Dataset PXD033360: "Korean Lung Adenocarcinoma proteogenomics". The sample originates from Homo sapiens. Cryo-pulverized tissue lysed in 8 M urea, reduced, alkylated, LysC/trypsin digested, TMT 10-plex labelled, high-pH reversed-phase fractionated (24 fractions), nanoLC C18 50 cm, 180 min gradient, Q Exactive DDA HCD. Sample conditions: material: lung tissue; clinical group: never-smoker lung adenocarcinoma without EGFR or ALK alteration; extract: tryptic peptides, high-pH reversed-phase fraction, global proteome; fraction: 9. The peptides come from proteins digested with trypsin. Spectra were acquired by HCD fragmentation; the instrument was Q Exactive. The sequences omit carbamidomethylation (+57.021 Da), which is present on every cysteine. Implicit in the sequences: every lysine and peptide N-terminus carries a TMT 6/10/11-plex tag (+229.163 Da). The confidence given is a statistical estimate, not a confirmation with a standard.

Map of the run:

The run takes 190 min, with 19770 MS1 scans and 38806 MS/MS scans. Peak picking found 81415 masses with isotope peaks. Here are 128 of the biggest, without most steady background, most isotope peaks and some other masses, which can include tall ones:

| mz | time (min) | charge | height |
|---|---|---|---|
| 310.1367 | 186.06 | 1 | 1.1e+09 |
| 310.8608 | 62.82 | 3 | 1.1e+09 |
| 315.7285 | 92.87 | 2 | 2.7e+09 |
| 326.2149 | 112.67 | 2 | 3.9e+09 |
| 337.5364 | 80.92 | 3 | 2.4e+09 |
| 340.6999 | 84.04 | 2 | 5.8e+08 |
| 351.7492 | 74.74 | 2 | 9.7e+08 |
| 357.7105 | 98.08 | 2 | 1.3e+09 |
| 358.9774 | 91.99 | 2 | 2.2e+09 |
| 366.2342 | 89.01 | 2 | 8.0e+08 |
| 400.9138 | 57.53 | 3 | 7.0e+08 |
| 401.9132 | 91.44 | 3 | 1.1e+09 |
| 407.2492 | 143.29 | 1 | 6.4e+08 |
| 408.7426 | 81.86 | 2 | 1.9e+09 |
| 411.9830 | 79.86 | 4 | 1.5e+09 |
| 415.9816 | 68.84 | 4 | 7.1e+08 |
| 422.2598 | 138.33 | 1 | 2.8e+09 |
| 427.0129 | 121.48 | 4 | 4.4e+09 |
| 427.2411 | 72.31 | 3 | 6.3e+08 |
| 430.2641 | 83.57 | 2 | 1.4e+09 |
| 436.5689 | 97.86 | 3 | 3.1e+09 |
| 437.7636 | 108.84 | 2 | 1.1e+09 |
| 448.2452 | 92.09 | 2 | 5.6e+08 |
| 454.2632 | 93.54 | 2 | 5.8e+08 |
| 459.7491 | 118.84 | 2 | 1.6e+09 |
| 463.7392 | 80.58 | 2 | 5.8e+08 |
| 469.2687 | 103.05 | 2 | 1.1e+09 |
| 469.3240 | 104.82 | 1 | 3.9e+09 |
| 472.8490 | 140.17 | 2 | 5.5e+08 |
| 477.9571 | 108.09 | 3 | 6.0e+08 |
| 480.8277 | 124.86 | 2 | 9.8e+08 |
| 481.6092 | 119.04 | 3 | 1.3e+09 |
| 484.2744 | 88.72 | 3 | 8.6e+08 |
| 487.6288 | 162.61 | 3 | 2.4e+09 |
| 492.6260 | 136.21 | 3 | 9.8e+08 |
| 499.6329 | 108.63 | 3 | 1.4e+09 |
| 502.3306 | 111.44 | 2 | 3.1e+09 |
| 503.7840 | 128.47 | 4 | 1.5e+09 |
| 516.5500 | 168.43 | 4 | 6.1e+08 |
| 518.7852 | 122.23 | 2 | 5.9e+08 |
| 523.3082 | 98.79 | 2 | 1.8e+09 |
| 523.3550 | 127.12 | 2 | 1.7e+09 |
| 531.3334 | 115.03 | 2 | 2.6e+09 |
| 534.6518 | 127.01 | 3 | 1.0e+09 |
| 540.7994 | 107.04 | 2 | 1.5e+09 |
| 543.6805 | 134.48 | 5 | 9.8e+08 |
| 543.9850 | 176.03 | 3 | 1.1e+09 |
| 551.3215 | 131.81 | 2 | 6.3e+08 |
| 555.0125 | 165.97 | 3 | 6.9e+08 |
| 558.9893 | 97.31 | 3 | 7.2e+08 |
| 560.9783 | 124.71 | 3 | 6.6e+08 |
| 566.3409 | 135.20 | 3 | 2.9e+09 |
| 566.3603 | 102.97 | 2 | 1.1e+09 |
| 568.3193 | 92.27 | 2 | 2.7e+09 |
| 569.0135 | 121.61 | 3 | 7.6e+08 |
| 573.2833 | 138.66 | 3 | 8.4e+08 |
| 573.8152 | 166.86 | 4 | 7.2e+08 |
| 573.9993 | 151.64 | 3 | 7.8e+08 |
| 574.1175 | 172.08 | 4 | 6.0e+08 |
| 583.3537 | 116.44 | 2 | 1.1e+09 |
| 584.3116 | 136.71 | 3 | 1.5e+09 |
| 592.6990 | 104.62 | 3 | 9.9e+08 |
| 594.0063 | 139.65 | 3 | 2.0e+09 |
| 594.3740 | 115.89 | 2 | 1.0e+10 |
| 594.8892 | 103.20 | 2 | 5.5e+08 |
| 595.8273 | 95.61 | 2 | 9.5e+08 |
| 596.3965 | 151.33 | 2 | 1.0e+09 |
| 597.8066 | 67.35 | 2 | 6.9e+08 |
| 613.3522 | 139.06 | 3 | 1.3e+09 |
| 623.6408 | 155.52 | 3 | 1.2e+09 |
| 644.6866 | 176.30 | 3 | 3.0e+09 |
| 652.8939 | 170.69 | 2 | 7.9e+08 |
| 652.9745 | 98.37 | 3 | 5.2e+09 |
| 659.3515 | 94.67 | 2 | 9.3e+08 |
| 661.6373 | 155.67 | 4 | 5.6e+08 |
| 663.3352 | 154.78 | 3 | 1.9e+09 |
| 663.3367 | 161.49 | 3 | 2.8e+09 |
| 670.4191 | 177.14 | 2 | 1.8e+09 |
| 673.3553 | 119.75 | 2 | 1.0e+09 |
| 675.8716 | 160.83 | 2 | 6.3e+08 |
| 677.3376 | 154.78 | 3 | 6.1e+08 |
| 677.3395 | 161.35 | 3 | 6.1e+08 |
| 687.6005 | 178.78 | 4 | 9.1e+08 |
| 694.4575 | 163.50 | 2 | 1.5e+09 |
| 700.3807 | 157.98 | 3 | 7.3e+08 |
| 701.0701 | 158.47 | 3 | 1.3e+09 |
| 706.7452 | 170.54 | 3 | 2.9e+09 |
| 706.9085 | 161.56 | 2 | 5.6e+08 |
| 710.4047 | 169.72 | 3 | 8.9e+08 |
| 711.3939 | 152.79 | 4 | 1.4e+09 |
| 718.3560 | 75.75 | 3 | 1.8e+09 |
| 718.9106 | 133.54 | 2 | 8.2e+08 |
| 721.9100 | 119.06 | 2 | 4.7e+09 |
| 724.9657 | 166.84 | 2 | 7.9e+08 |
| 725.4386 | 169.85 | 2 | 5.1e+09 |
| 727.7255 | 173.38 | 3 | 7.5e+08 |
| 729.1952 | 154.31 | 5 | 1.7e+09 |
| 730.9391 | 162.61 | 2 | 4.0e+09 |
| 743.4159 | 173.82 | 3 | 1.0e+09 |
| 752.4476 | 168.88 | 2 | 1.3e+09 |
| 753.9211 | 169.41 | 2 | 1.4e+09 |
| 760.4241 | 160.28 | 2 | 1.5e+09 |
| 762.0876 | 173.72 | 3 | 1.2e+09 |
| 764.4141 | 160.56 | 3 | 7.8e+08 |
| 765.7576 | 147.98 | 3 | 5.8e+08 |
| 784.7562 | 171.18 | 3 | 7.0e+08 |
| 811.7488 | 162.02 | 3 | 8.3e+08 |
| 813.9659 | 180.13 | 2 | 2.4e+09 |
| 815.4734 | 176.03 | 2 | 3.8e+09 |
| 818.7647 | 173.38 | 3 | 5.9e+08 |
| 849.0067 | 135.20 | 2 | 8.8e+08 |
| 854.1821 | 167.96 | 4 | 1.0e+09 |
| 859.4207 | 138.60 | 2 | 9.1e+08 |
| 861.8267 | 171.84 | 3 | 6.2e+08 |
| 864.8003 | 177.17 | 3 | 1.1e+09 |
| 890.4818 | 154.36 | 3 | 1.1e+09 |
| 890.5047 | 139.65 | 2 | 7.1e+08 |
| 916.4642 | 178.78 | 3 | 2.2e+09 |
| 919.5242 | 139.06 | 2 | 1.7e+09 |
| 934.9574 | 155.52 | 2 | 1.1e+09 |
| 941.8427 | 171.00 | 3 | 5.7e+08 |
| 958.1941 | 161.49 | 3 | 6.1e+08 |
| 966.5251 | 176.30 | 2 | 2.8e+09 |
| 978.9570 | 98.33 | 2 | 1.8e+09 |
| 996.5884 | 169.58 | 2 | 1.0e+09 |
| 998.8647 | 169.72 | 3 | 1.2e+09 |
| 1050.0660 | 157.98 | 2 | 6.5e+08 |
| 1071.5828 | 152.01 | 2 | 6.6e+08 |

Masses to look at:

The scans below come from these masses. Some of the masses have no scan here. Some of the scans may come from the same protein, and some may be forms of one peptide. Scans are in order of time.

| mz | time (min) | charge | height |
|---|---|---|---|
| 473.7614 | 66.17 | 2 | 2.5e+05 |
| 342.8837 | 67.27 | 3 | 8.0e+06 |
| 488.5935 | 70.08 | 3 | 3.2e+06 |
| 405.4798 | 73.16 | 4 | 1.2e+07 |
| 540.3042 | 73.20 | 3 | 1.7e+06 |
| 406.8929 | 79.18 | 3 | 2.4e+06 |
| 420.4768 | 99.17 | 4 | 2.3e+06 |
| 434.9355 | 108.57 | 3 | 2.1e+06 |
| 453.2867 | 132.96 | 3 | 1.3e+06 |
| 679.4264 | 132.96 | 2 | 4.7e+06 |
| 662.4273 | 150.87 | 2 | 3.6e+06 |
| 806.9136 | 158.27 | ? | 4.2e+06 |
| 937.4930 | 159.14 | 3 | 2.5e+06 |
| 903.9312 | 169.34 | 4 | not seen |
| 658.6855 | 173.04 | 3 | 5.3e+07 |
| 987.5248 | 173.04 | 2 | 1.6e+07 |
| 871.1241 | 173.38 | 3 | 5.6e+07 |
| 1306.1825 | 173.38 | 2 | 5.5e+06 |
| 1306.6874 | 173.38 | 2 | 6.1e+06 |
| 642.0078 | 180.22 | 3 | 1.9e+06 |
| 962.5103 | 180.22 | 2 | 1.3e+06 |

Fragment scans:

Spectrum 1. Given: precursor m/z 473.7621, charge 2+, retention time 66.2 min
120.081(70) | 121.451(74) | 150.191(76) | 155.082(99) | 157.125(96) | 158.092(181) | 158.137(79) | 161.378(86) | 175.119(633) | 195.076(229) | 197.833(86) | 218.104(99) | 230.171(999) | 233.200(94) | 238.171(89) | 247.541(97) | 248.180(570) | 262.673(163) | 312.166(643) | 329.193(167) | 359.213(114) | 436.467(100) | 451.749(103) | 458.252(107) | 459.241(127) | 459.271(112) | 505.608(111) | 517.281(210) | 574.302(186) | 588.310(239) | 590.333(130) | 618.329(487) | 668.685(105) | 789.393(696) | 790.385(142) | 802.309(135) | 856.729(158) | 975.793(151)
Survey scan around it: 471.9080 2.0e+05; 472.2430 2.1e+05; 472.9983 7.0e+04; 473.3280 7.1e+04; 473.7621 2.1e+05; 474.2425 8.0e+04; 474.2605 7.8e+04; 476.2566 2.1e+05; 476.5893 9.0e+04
Interpreted peaks: 175.119 y1, 329.193 y3, 588.310 y6, 359.213 b1, 517.281 b3, 618.329 b4, 158.092 y1-17, 312.166 y3-17, 590.333 a4, 230.171 cleaved tag
Rank 1: EASTPGR
Confidence: 0.85
Source protein: Protein Daple (CCDC88C, Q9P219)

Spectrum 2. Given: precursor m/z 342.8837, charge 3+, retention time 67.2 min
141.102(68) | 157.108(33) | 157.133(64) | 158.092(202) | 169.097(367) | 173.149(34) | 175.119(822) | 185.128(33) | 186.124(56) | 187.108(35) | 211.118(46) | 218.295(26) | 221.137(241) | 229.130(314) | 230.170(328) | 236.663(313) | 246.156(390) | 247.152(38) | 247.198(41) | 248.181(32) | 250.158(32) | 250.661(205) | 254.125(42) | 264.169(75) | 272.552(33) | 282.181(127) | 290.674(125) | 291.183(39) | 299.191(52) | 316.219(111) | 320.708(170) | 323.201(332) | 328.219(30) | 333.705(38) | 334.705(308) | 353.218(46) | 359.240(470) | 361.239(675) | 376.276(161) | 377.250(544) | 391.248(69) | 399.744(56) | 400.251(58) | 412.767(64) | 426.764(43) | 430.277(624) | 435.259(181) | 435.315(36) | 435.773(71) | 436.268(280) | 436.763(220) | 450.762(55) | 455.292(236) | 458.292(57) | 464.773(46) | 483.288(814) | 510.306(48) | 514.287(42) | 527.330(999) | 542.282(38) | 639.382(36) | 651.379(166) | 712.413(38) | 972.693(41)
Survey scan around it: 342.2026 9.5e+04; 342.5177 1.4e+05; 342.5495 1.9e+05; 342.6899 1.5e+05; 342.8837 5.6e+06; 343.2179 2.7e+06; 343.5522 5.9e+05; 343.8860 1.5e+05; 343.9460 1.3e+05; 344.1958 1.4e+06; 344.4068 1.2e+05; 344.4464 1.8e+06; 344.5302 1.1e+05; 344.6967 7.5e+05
Interpreted peaks: 175.119 y1, 246.156 y2, 359.240 y3, 430.277 y4, 527.330 y5, 264.169 y5^2, 250.661 b2^2, 334.705 b4^2, 391.248 b5^2, 426.764 b6^2, 157.108 y1-18, 158.092 y1-17, 229.130 y2-17, 510.306 y5-17, 333.705 y6-17^2, 483.288 b2-17, 290.674 b3-17^2, 651.379 b4-17, 316.219 a1, 141.102 int PA-28, 157.133 int AI-28, 169.097 int PA, 185.128 int AI, 282.181 int PAI, 353.218 int PAIA, 230.170 cleaved tag
Rank 1: NRPAIAR
Confidence: 0.99
Source protein: THO complex subunit 4 (ALYREF, Q86V81)

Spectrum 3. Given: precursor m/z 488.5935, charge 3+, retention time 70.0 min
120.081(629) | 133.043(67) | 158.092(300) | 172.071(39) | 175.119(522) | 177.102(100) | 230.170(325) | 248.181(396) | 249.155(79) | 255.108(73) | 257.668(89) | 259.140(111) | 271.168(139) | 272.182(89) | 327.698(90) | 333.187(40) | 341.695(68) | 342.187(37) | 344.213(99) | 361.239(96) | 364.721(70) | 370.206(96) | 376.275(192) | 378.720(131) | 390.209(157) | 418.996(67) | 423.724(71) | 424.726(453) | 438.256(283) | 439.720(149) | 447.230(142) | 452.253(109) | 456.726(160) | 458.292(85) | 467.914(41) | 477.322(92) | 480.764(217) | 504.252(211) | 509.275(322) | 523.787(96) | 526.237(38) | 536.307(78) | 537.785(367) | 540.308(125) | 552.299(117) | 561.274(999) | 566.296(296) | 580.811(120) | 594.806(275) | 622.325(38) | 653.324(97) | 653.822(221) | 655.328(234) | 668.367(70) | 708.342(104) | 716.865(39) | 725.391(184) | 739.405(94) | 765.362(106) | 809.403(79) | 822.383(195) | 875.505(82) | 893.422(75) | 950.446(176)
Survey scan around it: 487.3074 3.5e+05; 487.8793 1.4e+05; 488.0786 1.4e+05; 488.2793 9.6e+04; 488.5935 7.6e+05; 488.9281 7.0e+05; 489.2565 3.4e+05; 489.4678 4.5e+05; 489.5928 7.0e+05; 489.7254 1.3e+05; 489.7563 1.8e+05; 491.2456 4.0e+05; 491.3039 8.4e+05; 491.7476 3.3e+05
Interpreted peaks: 175.119 y1, 333.187 y3, 390.209 y4, 447.230 y5, 504.252 y6, 561.274 y7, 708.342 y8, 765.362 y9, 822.383 y10, 893.422 y11, 950.446 y12, 344.213 b1, 257.668 b2^2, 378.720 b6^2, 452.253 b7^2, 480.764 b8^2, 509.275 b9^2, 537.785 b10^2, 566.296 b11^2, 594.806 b12^2, 158.092 y1-17, 259.140 y2-17, 249.155 b2-17^2, 341.695 b5-17^2, 739.405 b6-17, 370.206 b6-17^2, 172.071 int GGG, 120.081 immonium F, 230.170 cleaved tag
Rank 1: NR[+14.0157]GAGGFGGGGGTR
Confidence: 0.90
Source protein: THO complex subunit 4 (ALYREF, Q86V81)

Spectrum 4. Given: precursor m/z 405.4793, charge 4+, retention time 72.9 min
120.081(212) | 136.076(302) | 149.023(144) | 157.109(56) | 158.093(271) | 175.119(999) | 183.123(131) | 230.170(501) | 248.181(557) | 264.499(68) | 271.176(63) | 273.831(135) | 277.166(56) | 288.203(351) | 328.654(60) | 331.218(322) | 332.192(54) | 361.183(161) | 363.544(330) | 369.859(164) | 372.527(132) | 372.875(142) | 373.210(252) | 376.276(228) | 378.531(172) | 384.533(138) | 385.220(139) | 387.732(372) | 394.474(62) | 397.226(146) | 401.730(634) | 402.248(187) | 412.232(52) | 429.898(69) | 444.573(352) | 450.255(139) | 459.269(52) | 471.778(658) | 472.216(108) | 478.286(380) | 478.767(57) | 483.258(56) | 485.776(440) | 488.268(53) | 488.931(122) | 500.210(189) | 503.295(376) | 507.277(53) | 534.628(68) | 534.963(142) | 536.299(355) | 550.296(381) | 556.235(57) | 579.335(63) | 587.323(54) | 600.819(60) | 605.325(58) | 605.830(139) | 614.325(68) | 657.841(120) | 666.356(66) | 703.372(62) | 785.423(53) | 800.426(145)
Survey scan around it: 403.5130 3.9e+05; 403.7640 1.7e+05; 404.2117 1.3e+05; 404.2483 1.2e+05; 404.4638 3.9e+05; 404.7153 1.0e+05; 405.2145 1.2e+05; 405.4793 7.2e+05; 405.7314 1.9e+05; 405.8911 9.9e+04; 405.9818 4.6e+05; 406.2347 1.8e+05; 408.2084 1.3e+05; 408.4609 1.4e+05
Interpreted peaks: 175.119 y1, 288.203 y2, 402.248 y3, 503.295 y4, 703.372 y6, 800.426 y7, 478.767 y8^2, 507.277 b2, 332.192 b3^2, 273.831 b4^3, 372.875 b7^3, 666.356 b9^2, 444.573 b9^3, 157.109 y1-18, 158.093 y1-17, 271.176 y2-17, 385.220 y3-17, 614.325 y5-18, 605.325 y10-17^2, 401.730 b4-17^2, 450.255 b5-17^2, 485.776 b6-17^2, 550.296 b7-17^2, 600.819 b8-17^2, 657.841 b9-17^2, 136.076 immonium Y, 230.170 cleaved tag
Rank 1: YNRRPAETNLR
Confidence: 0.99
Source protein: Glutamine synthetase (GLUL, P15104)

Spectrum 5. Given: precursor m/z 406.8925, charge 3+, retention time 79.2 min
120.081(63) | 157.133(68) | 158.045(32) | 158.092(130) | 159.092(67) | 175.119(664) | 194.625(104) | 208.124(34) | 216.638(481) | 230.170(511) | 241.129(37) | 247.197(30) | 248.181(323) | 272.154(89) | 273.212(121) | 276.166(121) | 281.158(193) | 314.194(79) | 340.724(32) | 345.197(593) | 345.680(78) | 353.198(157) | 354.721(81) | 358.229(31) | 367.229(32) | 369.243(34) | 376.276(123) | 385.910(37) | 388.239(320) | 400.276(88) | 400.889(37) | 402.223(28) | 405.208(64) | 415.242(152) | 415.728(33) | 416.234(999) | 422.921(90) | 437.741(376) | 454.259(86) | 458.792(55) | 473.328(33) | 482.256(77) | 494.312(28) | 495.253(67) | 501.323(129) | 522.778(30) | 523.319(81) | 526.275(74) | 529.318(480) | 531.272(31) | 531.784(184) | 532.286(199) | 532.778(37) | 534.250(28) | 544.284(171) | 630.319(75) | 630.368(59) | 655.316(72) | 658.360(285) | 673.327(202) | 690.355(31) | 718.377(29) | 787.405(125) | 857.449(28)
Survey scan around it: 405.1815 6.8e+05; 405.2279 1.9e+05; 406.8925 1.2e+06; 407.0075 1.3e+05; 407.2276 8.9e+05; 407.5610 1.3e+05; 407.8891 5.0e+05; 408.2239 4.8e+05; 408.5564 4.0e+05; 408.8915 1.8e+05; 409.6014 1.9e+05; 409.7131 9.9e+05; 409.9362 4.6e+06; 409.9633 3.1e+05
Interpreted peaks: 175.119 y1, 216.638 y3^2, 281.158 y4^2, 690.355 y5, 345.680 y5^2, 402.223 y6^2, 437.741 y7^2, 345.197 b1, 416.234 b2, 529.318 b3, 658.360 b4, 787.405 b5, 522.778 b7^2, 158.092 y1-17, 314.194 y2-17, 415.242 y3-17, 208.124 y3-17^2, 544.284 y4-17, 272.154 y4-18^2, 673.327 y5-17, 857.449 y7-17, 388.239 a2, 501.323 a3, 630.368 a4, 400.889 precursor-18^3, 230.170 cleaved tag
Rank 1: DALEETRR
Confidence: 0.99
Source protein: Dedicator of cytokinesis protein 10 (DOCK10, Q96BY6)

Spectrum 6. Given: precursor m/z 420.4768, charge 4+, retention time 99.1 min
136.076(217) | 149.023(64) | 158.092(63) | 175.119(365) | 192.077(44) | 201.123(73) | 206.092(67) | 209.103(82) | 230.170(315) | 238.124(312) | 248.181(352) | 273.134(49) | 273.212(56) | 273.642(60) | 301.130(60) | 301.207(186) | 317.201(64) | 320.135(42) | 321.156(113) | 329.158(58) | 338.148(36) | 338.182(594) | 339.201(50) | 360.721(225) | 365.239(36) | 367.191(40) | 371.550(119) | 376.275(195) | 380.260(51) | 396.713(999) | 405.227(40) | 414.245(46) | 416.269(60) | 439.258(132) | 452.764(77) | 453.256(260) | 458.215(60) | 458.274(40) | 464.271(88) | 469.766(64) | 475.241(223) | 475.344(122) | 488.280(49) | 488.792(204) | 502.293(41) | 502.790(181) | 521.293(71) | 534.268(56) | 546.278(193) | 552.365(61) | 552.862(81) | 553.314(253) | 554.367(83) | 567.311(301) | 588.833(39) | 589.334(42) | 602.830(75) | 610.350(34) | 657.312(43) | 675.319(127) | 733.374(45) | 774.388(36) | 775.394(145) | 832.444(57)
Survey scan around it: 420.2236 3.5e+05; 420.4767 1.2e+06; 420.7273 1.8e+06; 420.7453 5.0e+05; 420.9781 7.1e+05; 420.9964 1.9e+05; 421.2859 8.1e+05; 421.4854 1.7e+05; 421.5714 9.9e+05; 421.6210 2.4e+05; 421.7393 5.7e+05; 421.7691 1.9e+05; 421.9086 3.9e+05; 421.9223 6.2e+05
Interpreted peaks: 175.119 y1, 338.182 y2, 475.241 y3, 238.124 y3^2, 546.278 y4, 273.642 y4^2, 675.319 y5, 774.388 y6, 301.207 b1, 464.271 b2, 521.293 b3, 339.201 b4^2, 396.713 b5^2, 453.256 b6^2, 502.790 b7^2, 567.311 b8^2, 602.830 b9^2, 158.092 y1-17, 321.156 y2-17, 458.215 y3-17, 657.312 y5-18, 329.158 y5-18^2, 775.394 b5-17, 273.212 a1, 209.103 int AH, 273.134 int HY-28, 301.130 int HY, 320.135 int EAH-18, 338.148 int EAH, 136.076 immonium Y, 230.170 cleaved tag
Rank 1: AYGRDIVEAHYR
Confidence: 0.99
Source protein: Glutamine synthetase (GLUL, P15104)

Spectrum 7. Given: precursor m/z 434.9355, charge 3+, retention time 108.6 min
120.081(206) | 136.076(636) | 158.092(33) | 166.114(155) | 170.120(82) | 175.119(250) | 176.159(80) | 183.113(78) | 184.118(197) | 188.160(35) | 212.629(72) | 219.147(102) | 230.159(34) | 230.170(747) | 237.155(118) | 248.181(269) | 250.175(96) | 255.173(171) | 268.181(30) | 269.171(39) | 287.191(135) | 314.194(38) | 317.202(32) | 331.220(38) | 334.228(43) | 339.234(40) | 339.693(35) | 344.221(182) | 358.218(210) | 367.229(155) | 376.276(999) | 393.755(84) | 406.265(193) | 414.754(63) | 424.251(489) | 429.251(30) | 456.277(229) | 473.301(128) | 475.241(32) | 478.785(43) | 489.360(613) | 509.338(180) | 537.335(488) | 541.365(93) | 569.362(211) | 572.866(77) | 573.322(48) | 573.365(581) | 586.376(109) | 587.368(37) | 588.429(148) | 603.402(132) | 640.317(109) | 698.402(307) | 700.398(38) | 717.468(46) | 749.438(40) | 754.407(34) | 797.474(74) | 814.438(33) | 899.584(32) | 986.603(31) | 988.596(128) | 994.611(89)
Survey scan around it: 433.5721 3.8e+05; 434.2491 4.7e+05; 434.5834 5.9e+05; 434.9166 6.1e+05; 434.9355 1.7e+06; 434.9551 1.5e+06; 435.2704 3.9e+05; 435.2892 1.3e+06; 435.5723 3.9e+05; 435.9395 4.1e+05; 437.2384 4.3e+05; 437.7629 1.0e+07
Interpreted peaks: 376.276 y1, 489.360 y2, 603.402 y3, 367.229 b1, 184.118 b1^2, 424.251 b2, 212.629 b2^2, 537.335 b3, 269.171 b3^2, 700.398 b4, 814.438 b5, 586.376 y3-17, 749.438 y4-17, 339.234 a1, 509.338 a3, 136.076 immonium Y, 230.170 cleaved tag
Rank 1: HGLYNLK
Confidence: 0.99
Source protein: Insulin-like growth factor-binding protein 2 (IGFBP2, P18065)

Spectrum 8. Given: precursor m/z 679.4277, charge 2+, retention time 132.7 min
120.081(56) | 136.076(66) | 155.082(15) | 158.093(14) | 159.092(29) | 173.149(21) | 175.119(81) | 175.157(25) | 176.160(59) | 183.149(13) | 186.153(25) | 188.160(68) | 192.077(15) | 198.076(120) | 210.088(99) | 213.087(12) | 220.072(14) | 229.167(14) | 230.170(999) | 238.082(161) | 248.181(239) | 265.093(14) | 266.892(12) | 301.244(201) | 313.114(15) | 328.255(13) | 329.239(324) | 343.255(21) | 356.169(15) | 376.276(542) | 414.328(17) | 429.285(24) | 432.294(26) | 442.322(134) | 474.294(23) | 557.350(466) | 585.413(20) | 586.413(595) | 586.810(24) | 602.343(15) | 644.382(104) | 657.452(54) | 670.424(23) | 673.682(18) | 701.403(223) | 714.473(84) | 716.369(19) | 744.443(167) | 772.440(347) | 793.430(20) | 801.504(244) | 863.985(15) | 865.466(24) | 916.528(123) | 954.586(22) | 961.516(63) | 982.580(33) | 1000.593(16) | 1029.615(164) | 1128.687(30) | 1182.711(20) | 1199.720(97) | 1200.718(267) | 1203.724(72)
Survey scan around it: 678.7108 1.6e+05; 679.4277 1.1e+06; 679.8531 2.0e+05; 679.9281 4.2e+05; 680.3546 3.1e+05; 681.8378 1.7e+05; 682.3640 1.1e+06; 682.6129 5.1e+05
Interpreted peaks: 376.276 y1, 586.413 y3, 657.452 y4, 714.473 y5, 801.504 y6, 916.528 y7, 1029.615 y8, 329.239 b1, 442.322 b2, 557.350 b3, 644.382 b4, 701.403 b5, 772.440 b6, 982.580 b8, 301.244 a1, 414.328 a2, 744.443 a6, 954.586 a8, 670.424 precursor-18^2, 230.170 cleaved tag
Rank 1: VLDSGAPIK
Confidence: 0.99
Source protein: ATP synthase F(1) complex subunit beta, mitochondrial (ATP5F1B, P06576)

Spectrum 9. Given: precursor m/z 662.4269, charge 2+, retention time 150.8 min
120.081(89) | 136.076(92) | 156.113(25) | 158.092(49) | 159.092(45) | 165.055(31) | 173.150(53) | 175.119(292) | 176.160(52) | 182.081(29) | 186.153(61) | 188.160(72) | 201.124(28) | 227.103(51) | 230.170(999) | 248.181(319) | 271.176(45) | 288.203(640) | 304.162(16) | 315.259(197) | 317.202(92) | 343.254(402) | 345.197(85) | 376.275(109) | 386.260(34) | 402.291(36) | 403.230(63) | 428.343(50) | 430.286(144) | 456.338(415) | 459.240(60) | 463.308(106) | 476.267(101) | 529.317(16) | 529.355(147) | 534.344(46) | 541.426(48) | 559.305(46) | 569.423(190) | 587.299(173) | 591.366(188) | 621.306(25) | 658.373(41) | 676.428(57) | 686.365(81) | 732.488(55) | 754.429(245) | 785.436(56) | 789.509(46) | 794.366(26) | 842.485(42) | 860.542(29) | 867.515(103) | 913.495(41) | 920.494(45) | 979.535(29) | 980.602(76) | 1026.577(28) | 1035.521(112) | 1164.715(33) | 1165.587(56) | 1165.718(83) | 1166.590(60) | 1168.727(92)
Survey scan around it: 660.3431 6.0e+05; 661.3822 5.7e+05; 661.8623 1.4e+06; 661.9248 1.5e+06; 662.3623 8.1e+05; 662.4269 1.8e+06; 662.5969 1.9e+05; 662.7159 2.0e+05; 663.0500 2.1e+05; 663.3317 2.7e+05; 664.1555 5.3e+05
Interpreted peaks: 376.275 y1, 591.366 y3, 754.429 y4, 867.515 y5, 980.602 y6, 343.254 b1, 456.338 b2, 569.423 b3, 732.488 b4, 315.259 a1, 428.343 a2, 541.426 a3, 136.076 immonium Y, 230.170 cleaved tag
Rank 1: LLLYSQK with an M+1 precursor
Confidence: 0.90
Runners-up: LLLYQSK with an M+1 precursor (0.05)
The order of two neighbouring residues is in doubt.
Source protein: Phospholipid-transporting ATPase ABCA1 (ABCA1, O95477)

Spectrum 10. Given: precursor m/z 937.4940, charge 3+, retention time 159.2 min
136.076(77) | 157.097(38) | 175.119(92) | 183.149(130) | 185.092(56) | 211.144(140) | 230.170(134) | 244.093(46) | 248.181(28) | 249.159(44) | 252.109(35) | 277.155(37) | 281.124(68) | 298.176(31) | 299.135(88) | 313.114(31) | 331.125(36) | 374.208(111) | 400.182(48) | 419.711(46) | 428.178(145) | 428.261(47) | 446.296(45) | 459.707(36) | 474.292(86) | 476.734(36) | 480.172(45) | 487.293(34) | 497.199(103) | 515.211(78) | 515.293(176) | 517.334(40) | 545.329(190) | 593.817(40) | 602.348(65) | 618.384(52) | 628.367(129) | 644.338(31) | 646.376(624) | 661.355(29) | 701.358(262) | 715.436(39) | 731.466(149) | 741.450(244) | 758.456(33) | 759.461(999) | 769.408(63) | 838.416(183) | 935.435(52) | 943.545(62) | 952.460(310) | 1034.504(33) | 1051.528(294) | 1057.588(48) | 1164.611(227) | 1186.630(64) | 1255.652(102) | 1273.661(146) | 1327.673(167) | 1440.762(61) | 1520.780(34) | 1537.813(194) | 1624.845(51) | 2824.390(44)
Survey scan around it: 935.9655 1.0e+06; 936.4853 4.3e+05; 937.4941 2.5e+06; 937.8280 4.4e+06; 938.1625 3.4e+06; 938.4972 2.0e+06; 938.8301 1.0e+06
Interpreted peaks: 175.119 y1, 428.261 y4, 515.293 y5, 644.338 y6, 701.358 y7, 838.416 y8, 419.711 y8^2, 952.460 y9, 476.734 y9^2, 1051.528 y10, 1164.611 y11, 1327.673 y12, 1440.762 y13, 1537.813 y14, 769.408 y14^2, 1624.845 y15, 474.292 b2, 545.329 b3, 646.376 b4, 759.461 b5, 943.545 b7, 1057.588 b8, 1186.630 b9, 1273.661 b10, 935.435 y9-17, 1034.504 y10-17, 1520.780 y14-17, 628.367 b4-18, 741.450 b5-18, 1255.652 b10-18, 446.296 a2, 517.334 a3, 618.384 a4, 731.466 a5, 157.097 int PS-28, 183.149 int IP-28, 185.092 int PS, 211.144 int IP, 244.093 int NE, 249.159 int LY-28, 252.109 int NH, 277.155 int LY, 281.124 int PSN-18, 298.176 int IPS, 299.135 int PSN, 313.114 int SNE-18, 331.125 int SNE, 374.208 int PLY, 428.178 int PSNE, 487.293 int PLYL, 515.211 int PSNES, 136.076 immonium Y, 230.170 cleaved tag
Rank 1: PFATIPSNESPLYLVNHGESGPVR
Confidence: 0.99
Source protein: Protein transport protein Sec24D (SEC24D, O94855)

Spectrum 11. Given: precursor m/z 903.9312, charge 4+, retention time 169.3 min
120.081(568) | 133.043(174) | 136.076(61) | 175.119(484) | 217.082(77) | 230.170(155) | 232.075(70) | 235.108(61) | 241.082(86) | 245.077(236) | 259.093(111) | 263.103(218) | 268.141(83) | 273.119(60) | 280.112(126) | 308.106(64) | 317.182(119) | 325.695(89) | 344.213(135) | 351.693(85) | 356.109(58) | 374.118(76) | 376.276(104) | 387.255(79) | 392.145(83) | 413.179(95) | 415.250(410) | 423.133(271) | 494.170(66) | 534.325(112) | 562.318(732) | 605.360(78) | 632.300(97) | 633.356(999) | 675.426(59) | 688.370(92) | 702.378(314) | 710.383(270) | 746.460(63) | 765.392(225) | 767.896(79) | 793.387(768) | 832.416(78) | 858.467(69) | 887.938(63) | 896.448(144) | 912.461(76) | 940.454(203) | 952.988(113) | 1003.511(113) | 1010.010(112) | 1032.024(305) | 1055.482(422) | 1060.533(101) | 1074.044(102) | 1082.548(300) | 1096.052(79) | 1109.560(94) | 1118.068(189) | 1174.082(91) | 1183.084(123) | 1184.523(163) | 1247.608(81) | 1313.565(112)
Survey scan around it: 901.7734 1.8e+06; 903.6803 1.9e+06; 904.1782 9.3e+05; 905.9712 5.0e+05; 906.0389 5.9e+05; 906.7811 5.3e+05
Interpreted peaks: 175.119 y1, 344.213 b1, 415.250 b2, 562.318 b3, 633.356 b4, 793.387 b5, 940.454 b6, 1055.482 b7, 1184.523 b8, 1313.565 b9, 273.119 y2-17, 387.255 a2, 534.325 a3, 605.360 a4, 765.392 a5, 912.461 a6, 217.082 int DE-28, 232.075 int AC, 235.108 int FD-28, 241.082 int EE-18, 245.077 int DE, 259.093 int EE, 263.103 int FD, 280.112 int CF-28, 308.106 int CF, 356.109 int DEE-18, 374.118 int DEE, 392.145 int FDE, 423.133 int CFD, 494.170 int ACFD, 120.081 immonium F, 133.043 immonium C(cam), 230.170 cleaved tag
Rank 1: NAFACFDEEASGFIHEDHLRELLTTMGDR with an M+2 precursor
Confidence: 0.60
Runners-up: NAFACFDEEATGTIQEDYLRELLTTM[+15.9949]GDR with an M+1 precursor (0.30)
More than one peptide fits the precursor and some of the fragments.
Source protein: Myosin regulatory light polypeptide 9 (MYL9, P24844), if the peptide is right

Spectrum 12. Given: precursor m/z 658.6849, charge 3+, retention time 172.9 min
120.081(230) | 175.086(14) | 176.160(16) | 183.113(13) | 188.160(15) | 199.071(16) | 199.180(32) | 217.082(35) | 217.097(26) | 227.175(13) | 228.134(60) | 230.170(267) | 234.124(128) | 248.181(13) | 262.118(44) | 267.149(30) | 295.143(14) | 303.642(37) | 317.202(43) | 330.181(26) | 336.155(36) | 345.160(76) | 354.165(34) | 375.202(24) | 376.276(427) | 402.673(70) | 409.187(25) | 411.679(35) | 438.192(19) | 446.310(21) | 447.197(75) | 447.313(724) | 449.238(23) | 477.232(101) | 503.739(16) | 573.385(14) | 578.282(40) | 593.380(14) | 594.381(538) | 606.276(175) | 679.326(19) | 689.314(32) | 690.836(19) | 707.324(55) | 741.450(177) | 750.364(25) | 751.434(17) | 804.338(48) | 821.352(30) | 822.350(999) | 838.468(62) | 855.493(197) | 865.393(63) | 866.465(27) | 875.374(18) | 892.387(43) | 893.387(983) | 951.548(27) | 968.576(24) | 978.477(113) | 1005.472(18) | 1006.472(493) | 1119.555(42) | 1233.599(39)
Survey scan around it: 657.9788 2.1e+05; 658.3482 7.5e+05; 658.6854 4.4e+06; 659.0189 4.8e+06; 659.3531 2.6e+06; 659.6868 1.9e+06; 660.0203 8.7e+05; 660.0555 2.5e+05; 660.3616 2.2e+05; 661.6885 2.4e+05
Interpreted peaks: 376.276 y1, 447.313 y2, 594.381 y3, 741.450 y4, 855.493 y5, 968.576 y6, 317.202 b1, 477.232 b2, 606.276 b3, 707.324 b4, 822.350 b5, 893.387 b6, 1006.472 b7, 1119.555 b8, 1233.599 b9, 838.468 y5-17, 951.548 y6-17, 689.314 b4-18, 804.338 b5-18, 875.374 b6-18, 449.238 a2, 578.282 a3, 679.326 a4, 865.393 a6, 978.477 a7, 199.071 int TD-18, 199.180 int LI-28, 217.082 int TD, 227.175 int LI, 228.134 int IN, 234.124 int NF-28, 262.118 int NF, 267.149 int FF-28, 295.143 int FF, 375.202 int INF, 409.187 int NFF, 120.081 immonium F, 230.170 cleaved tag
Rank 1: SCETDALINFFAK
Confidence: 0.99
Source protein: Protein transport protein Sec24D (SEC24D, O94855)

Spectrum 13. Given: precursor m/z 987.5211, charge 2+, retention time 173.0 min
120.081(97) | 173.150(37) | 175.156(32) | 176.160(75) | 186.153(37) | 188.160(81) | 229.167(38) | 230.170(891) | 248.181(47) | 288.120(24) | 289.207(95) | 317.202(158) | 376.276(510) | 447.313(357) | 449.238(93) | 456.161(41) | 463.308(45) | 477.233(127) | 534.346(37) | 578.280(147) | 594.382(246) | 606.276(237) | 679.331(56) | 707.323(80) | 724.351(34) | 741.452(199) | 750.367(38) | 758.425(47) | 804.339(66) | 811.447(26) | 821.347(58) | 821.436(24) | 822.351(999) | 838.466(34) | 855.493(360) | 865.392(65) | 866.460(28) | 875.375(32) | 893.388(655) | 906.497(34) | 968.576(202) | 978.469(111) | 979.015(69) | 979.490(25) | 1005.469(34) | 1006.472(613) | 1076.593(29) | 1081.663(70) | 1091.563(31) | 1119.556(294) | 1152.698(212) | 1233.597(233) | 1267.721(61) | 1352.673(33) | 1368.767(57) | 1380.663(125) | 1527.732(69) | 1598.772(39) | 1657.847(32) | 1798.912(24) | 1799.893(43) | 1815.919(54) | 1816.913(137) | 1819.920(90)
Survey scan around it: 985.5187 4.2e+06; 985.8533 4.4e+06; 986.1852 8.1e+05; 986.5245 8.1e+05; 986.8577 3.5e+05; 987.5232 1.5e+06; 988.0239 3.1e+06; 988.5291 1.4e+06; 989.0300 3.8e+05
Same neutral mass as scan 12, at another charge and at about the same time. Shared peaks include scan 12's b8, b9, y1, y2, y3, y4, y5 and y6.
Interpreted peaks: 376.276 y1, 447.313 y2, 594.382 y3, 741.452 y4, 855.493 y5, 968.576 y6, 1081.663 y7, 1152.698 y8, 1267.721 y9, 1368.767 y10, 1657.847 y12, 317.202 b1, 477.233 b2, 606.276 b3, 707.323 b4, 822.351 b5, 893.388 b6, 1006.472 b7, 1119.556 b8, 1233.597 b9, 1380.663 b10, 1527.732 b11, 1598.772 b12, 838.466 y5-17, 804.339 b5-18, 875.375 b6-18, 289.207 a1, 449.238 a2, 578.280 a3, 679.331 a4, 865.392 a6, 1091.563 a8, 1352.673 a10, 979.015 precursor-17^2, 288.120 int TDA, 120.081 immonium F, 230.170 cleaved tag
Rank 1: SCETDALINFFAK
Confidence: 0.99
Source protein: Protein transport protein Sec24D (SEC24D, O94855)

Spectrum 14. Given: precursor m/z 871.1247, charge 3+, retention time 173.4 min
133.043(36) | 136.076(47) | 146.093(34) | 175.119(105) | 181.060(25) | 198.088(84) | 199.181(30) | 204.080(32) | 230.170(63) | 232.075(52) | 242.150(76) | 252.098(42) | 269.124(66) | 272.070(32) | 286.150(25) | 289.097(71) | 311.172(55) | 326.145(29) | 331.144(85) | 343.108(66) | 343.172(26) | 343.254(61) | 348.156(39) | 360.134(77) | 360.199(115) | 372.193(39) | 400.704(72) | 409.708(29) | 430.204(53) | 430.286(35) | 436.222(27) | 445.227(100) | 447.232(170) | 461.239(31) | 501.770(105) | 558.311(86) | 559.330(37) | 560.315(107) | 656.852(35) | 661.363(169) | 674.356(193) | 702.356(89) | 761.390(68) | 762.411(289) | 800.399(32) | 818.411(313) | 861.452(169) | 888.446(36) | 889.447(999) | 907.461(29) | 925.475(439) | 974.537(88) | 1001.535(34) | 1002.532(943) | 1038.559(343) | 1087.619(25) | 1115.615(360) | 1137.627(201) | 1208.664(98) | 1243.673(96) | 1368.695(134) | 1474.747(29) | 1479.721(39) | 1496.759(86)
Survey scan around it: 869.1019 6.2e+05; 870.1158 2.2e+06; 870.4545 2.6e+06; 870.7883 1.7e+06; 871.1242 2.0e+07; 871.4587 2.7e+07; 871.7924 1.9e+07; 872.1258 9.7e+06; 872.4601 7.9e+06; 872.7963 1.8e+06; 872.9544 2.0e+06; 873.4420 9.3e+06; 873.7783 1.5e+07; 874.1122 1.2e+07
Interpreted peaks: 175.119 y1, 360.199 y3, 447.232 y4, 560.315 y5, 661.363 y6, 762.411 y7, 925.475 y8, 1038.559 y9, 1137.627 y10, 1208.664 y11, 1368.695 y12, 1496.759 y13, 343.254 b1, 430.286 b2, 559.330 b3, 674.356 b4, 761.390 b5, 818.411 b6, 889.447 b7, 1002.532 b8, 1115.615 b9, 1243.673 b10, 1474.747 b12, 286.150 y2-17, 343.172 y3-17, 430.204 y4-17, 907.461 y8-18, 1479.721 y13-17, 800.399 b6-18, 861.452 a7, 974.537 a8, 1087.619 a9, 204.080 int CA-28, 232.075 int CA, 242.150 int IQ, 289.097 int QC, 331.144 int CAV, 360.134 int QCA, 133.043 immonium C(cam), 136.076 immonium Y, 230.170 cleaved tag
Rank 1: LSEDSGALIQCAVLYTTISGQR
Confidence: 0.99
Source protein: Protein transport protein Sec24D (SEC24D, O94855)

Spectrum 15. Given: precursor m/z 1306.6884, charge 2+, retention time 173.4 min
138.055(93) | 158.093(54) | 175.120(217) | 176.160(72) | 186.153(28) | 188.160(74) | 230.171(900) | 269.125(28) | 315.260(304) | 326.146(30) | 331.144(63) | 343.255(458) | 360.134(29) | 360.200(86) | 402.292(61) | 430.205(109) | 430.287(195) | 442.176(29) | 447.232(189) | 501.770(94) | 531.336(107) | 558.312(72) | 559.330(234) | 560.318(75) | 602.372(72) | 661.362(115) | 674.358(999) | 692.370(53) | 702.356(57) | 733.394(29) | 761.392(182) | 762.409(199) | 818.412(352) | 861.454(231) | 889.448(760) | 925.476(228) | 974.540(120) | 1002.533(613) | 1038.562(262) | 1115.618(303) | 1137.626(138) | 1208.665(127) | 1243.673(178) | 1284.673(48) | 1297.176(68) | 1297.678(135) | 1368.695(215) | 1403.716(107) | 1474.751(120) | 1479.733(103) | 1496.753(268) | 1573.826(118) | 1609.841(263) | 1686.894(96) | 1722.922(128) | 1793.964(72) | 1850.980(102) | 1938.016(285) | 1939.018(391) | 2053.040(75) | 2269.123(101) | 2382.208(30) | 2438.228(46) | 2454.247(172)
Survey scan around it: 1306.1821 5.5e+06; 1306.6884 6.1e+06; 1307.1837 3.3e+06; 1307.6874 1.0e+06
Interpreted peaks: 175.120 y1, 360.200 y3, 447.232 y4, 560.318 y5, 661.362 y6, 762.409 y7, 925.476 y8, 1038.562 y9, 1137.626 y10, 1208.665 y11, 1368.695 y12, 1496.753 y13, 1609.841 y14, 1722.922 y15, 1793.964 y16, 1850.980 y17, 1938.016 y18, 2053.040 y19, 2269.123 y21, 343.255 b1, 430.287 b2, 559.330 b3, 674.358 b4, 761.392 b5, 818.412 b6, 889.448 b7, 1002.533 b8, 1115.618 b9, 1243.673 b10, 1403.716 b11, 1474.751 b12, 1573.826 b13, 1686.894 b14, 158.093 y1-17, 430.205 y4-17, 1479.733 y13-17, 315.260 a1, 402.292 a2, 531.336 a3, 733.394 a5, 861.454 a7, 974.540 a8, 1297.176 precursor-18^2, 1297.678 precursor-17^2, 331.144 int CAV, 360.134 int QCA, 230.171 cleaved tag, 1939.018 y18 13C
Rank 1: LSEDSGALIQCAVLYTTISGQR with an M+1 precursor
Confidence: 0.99
Source protein: Protein transport protein Sec24D (SEC24D, O94855)

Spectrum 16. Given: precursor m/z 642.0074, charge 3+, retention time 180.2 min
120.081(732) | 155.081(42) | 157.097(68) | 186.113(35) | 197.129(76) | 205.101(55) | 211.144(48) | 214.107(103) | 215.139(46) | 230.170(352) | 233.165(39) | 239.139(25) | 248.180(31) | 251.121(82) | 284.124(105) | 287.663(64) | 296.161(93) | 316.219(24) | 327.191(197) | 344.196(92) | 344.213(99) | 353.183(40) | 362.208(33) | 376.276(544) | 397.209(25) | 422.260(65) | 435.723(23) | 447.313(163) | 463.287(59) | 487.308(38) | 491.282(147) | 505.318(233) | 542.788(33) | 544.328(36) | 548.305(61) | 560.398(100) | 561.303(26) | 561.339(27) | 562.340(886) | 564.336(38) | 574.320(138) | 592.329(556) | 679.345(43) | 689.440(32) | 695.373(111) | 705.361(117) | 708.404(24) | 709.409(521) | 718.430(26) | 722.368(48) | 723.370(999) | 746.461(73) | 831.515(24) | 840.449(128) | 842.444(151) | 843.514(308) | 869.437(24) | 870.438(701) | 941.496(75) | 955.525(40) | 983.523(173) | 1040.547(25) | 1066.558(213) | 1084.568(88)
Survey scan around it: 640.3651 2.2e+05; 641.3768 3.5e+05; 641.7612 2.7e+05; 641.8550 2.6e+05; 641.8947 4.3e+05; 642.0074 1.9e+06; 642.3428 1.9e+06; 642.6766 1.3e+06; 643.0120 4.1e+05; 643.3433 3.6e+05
Interpreted peaks: 376.276 y1, 505.318 y2, 562.340 y3, 709.409 y4, 840.449 y5, 941.496 y6, 344.213 b1, 491.282 b2, 592.329 b3, 723.370 b4, 870.438 b5, 983.523 b6, 1084.568 b7, 487.308 y2-18, 544.328 y3-18, 574.320 b3-18, 705.361 b4-18, 1066.558 b7-18, 316.219 a1, 463.287 a2, 564.336 a3, 695.373 a4, 842.444 a5, 955.525 a6, 197.129 int LT-18, 215.139 int LT, 344.196 int FLT-18, 362.208 int FLT, 120.081 immonium F, 230.170 cleaved tag
Rank 1: NFTMFLTMFGEK
Confidence: 0.99
Source protein: Myosin regulatory light polypeptide 9 (MYL9, P24844) (or a close relative)

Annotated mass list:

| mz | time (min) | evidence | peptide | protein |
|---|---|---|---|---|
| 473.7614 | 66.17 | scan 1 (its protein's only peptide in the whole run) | EASTPGR | CCDC88C (rests on one peptide) |
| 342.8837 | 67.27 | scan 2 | NRPAIAR | ALYREF |
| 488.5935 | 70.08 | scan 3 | NR[+14.0157]GAGGFGGGGGTR | ALYREF |
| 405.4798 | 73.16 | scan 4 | YNRRPAETNLR | GLUL |
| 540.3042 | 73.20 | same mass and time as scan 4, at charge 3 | YNRRPAETNLR | GLUL |
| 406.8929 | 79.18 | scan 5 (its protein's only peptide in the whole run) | DALEETRR | DOCK10 (rests on one peptide) |
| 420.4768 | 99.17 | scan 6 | AYGRDIVEAHYR | GLUL |
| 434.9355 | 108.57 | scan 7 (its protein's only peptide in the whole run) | HGLYNLK | IGFBP2 (rests on one peptide) |
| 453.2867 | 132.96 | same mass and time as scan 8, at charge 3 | VLDSGAPIK | ATP5F1B |
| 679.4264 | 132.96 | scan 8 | VLDSGAPIK | ATP5F1B |
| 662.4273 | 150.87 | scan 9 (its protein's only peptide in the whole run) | LLLYSQK with an M+1 precursor | ABCA1 (rests on one peptide) |
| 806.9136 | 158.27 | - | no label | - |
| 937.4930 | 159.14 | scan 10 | PFATIPSNESPLYLVNHGESGPVR | SEC24D |
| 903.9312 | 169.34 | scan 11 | NAFACFDEEASGFIHEDHLRELLTTMGDR with an M+2 precursor (uncertain) | MYL9, if the peptide is right |
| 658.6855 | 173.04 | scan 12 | SCETDALINFFAK | SEC24D |
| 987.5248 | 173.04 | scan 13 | SCETDALINFFAK | SEC24D |
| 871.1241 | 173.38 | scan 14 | LSEDSGALIQCAVLYTTISGQR | SEC24D |
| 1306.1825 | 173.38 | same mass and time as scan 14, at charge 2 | LSEDSGALIQCAVLYTTISGQR | SEC24D |
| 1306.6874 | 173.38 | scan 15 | LSEDSGALIQCAVLYTTISGQR with an M+1 precursor | SEC24D |
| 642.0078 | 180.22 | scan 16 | NFTMFLTMFGEK | MYL9 (or a close relative) |
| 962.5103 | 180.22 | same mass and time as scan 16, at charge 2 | NFTMFLTMFGEK | MYL9 (or a close relative) |

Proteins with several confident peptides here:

- Scans 2 and 3: 2 peptides of THO complex subunit 4 (ALYREF, Q86V81). These scans cover residues 57-63 and 203-216 of its 257 residues.
- Scans 4 and 6: 2 peptides of Glutamine synthetase (GLUL, P15104). These scans cover residues 104-114 and 170-181 of its 373 residues.
- Scans 10, 12, 13, 14 and 15: 3 peptides of Protein transport protein Sec24D (SEC24D, O94855). These scans cover residues 339-362, 737-758 and 779-791 of its 1032 residues.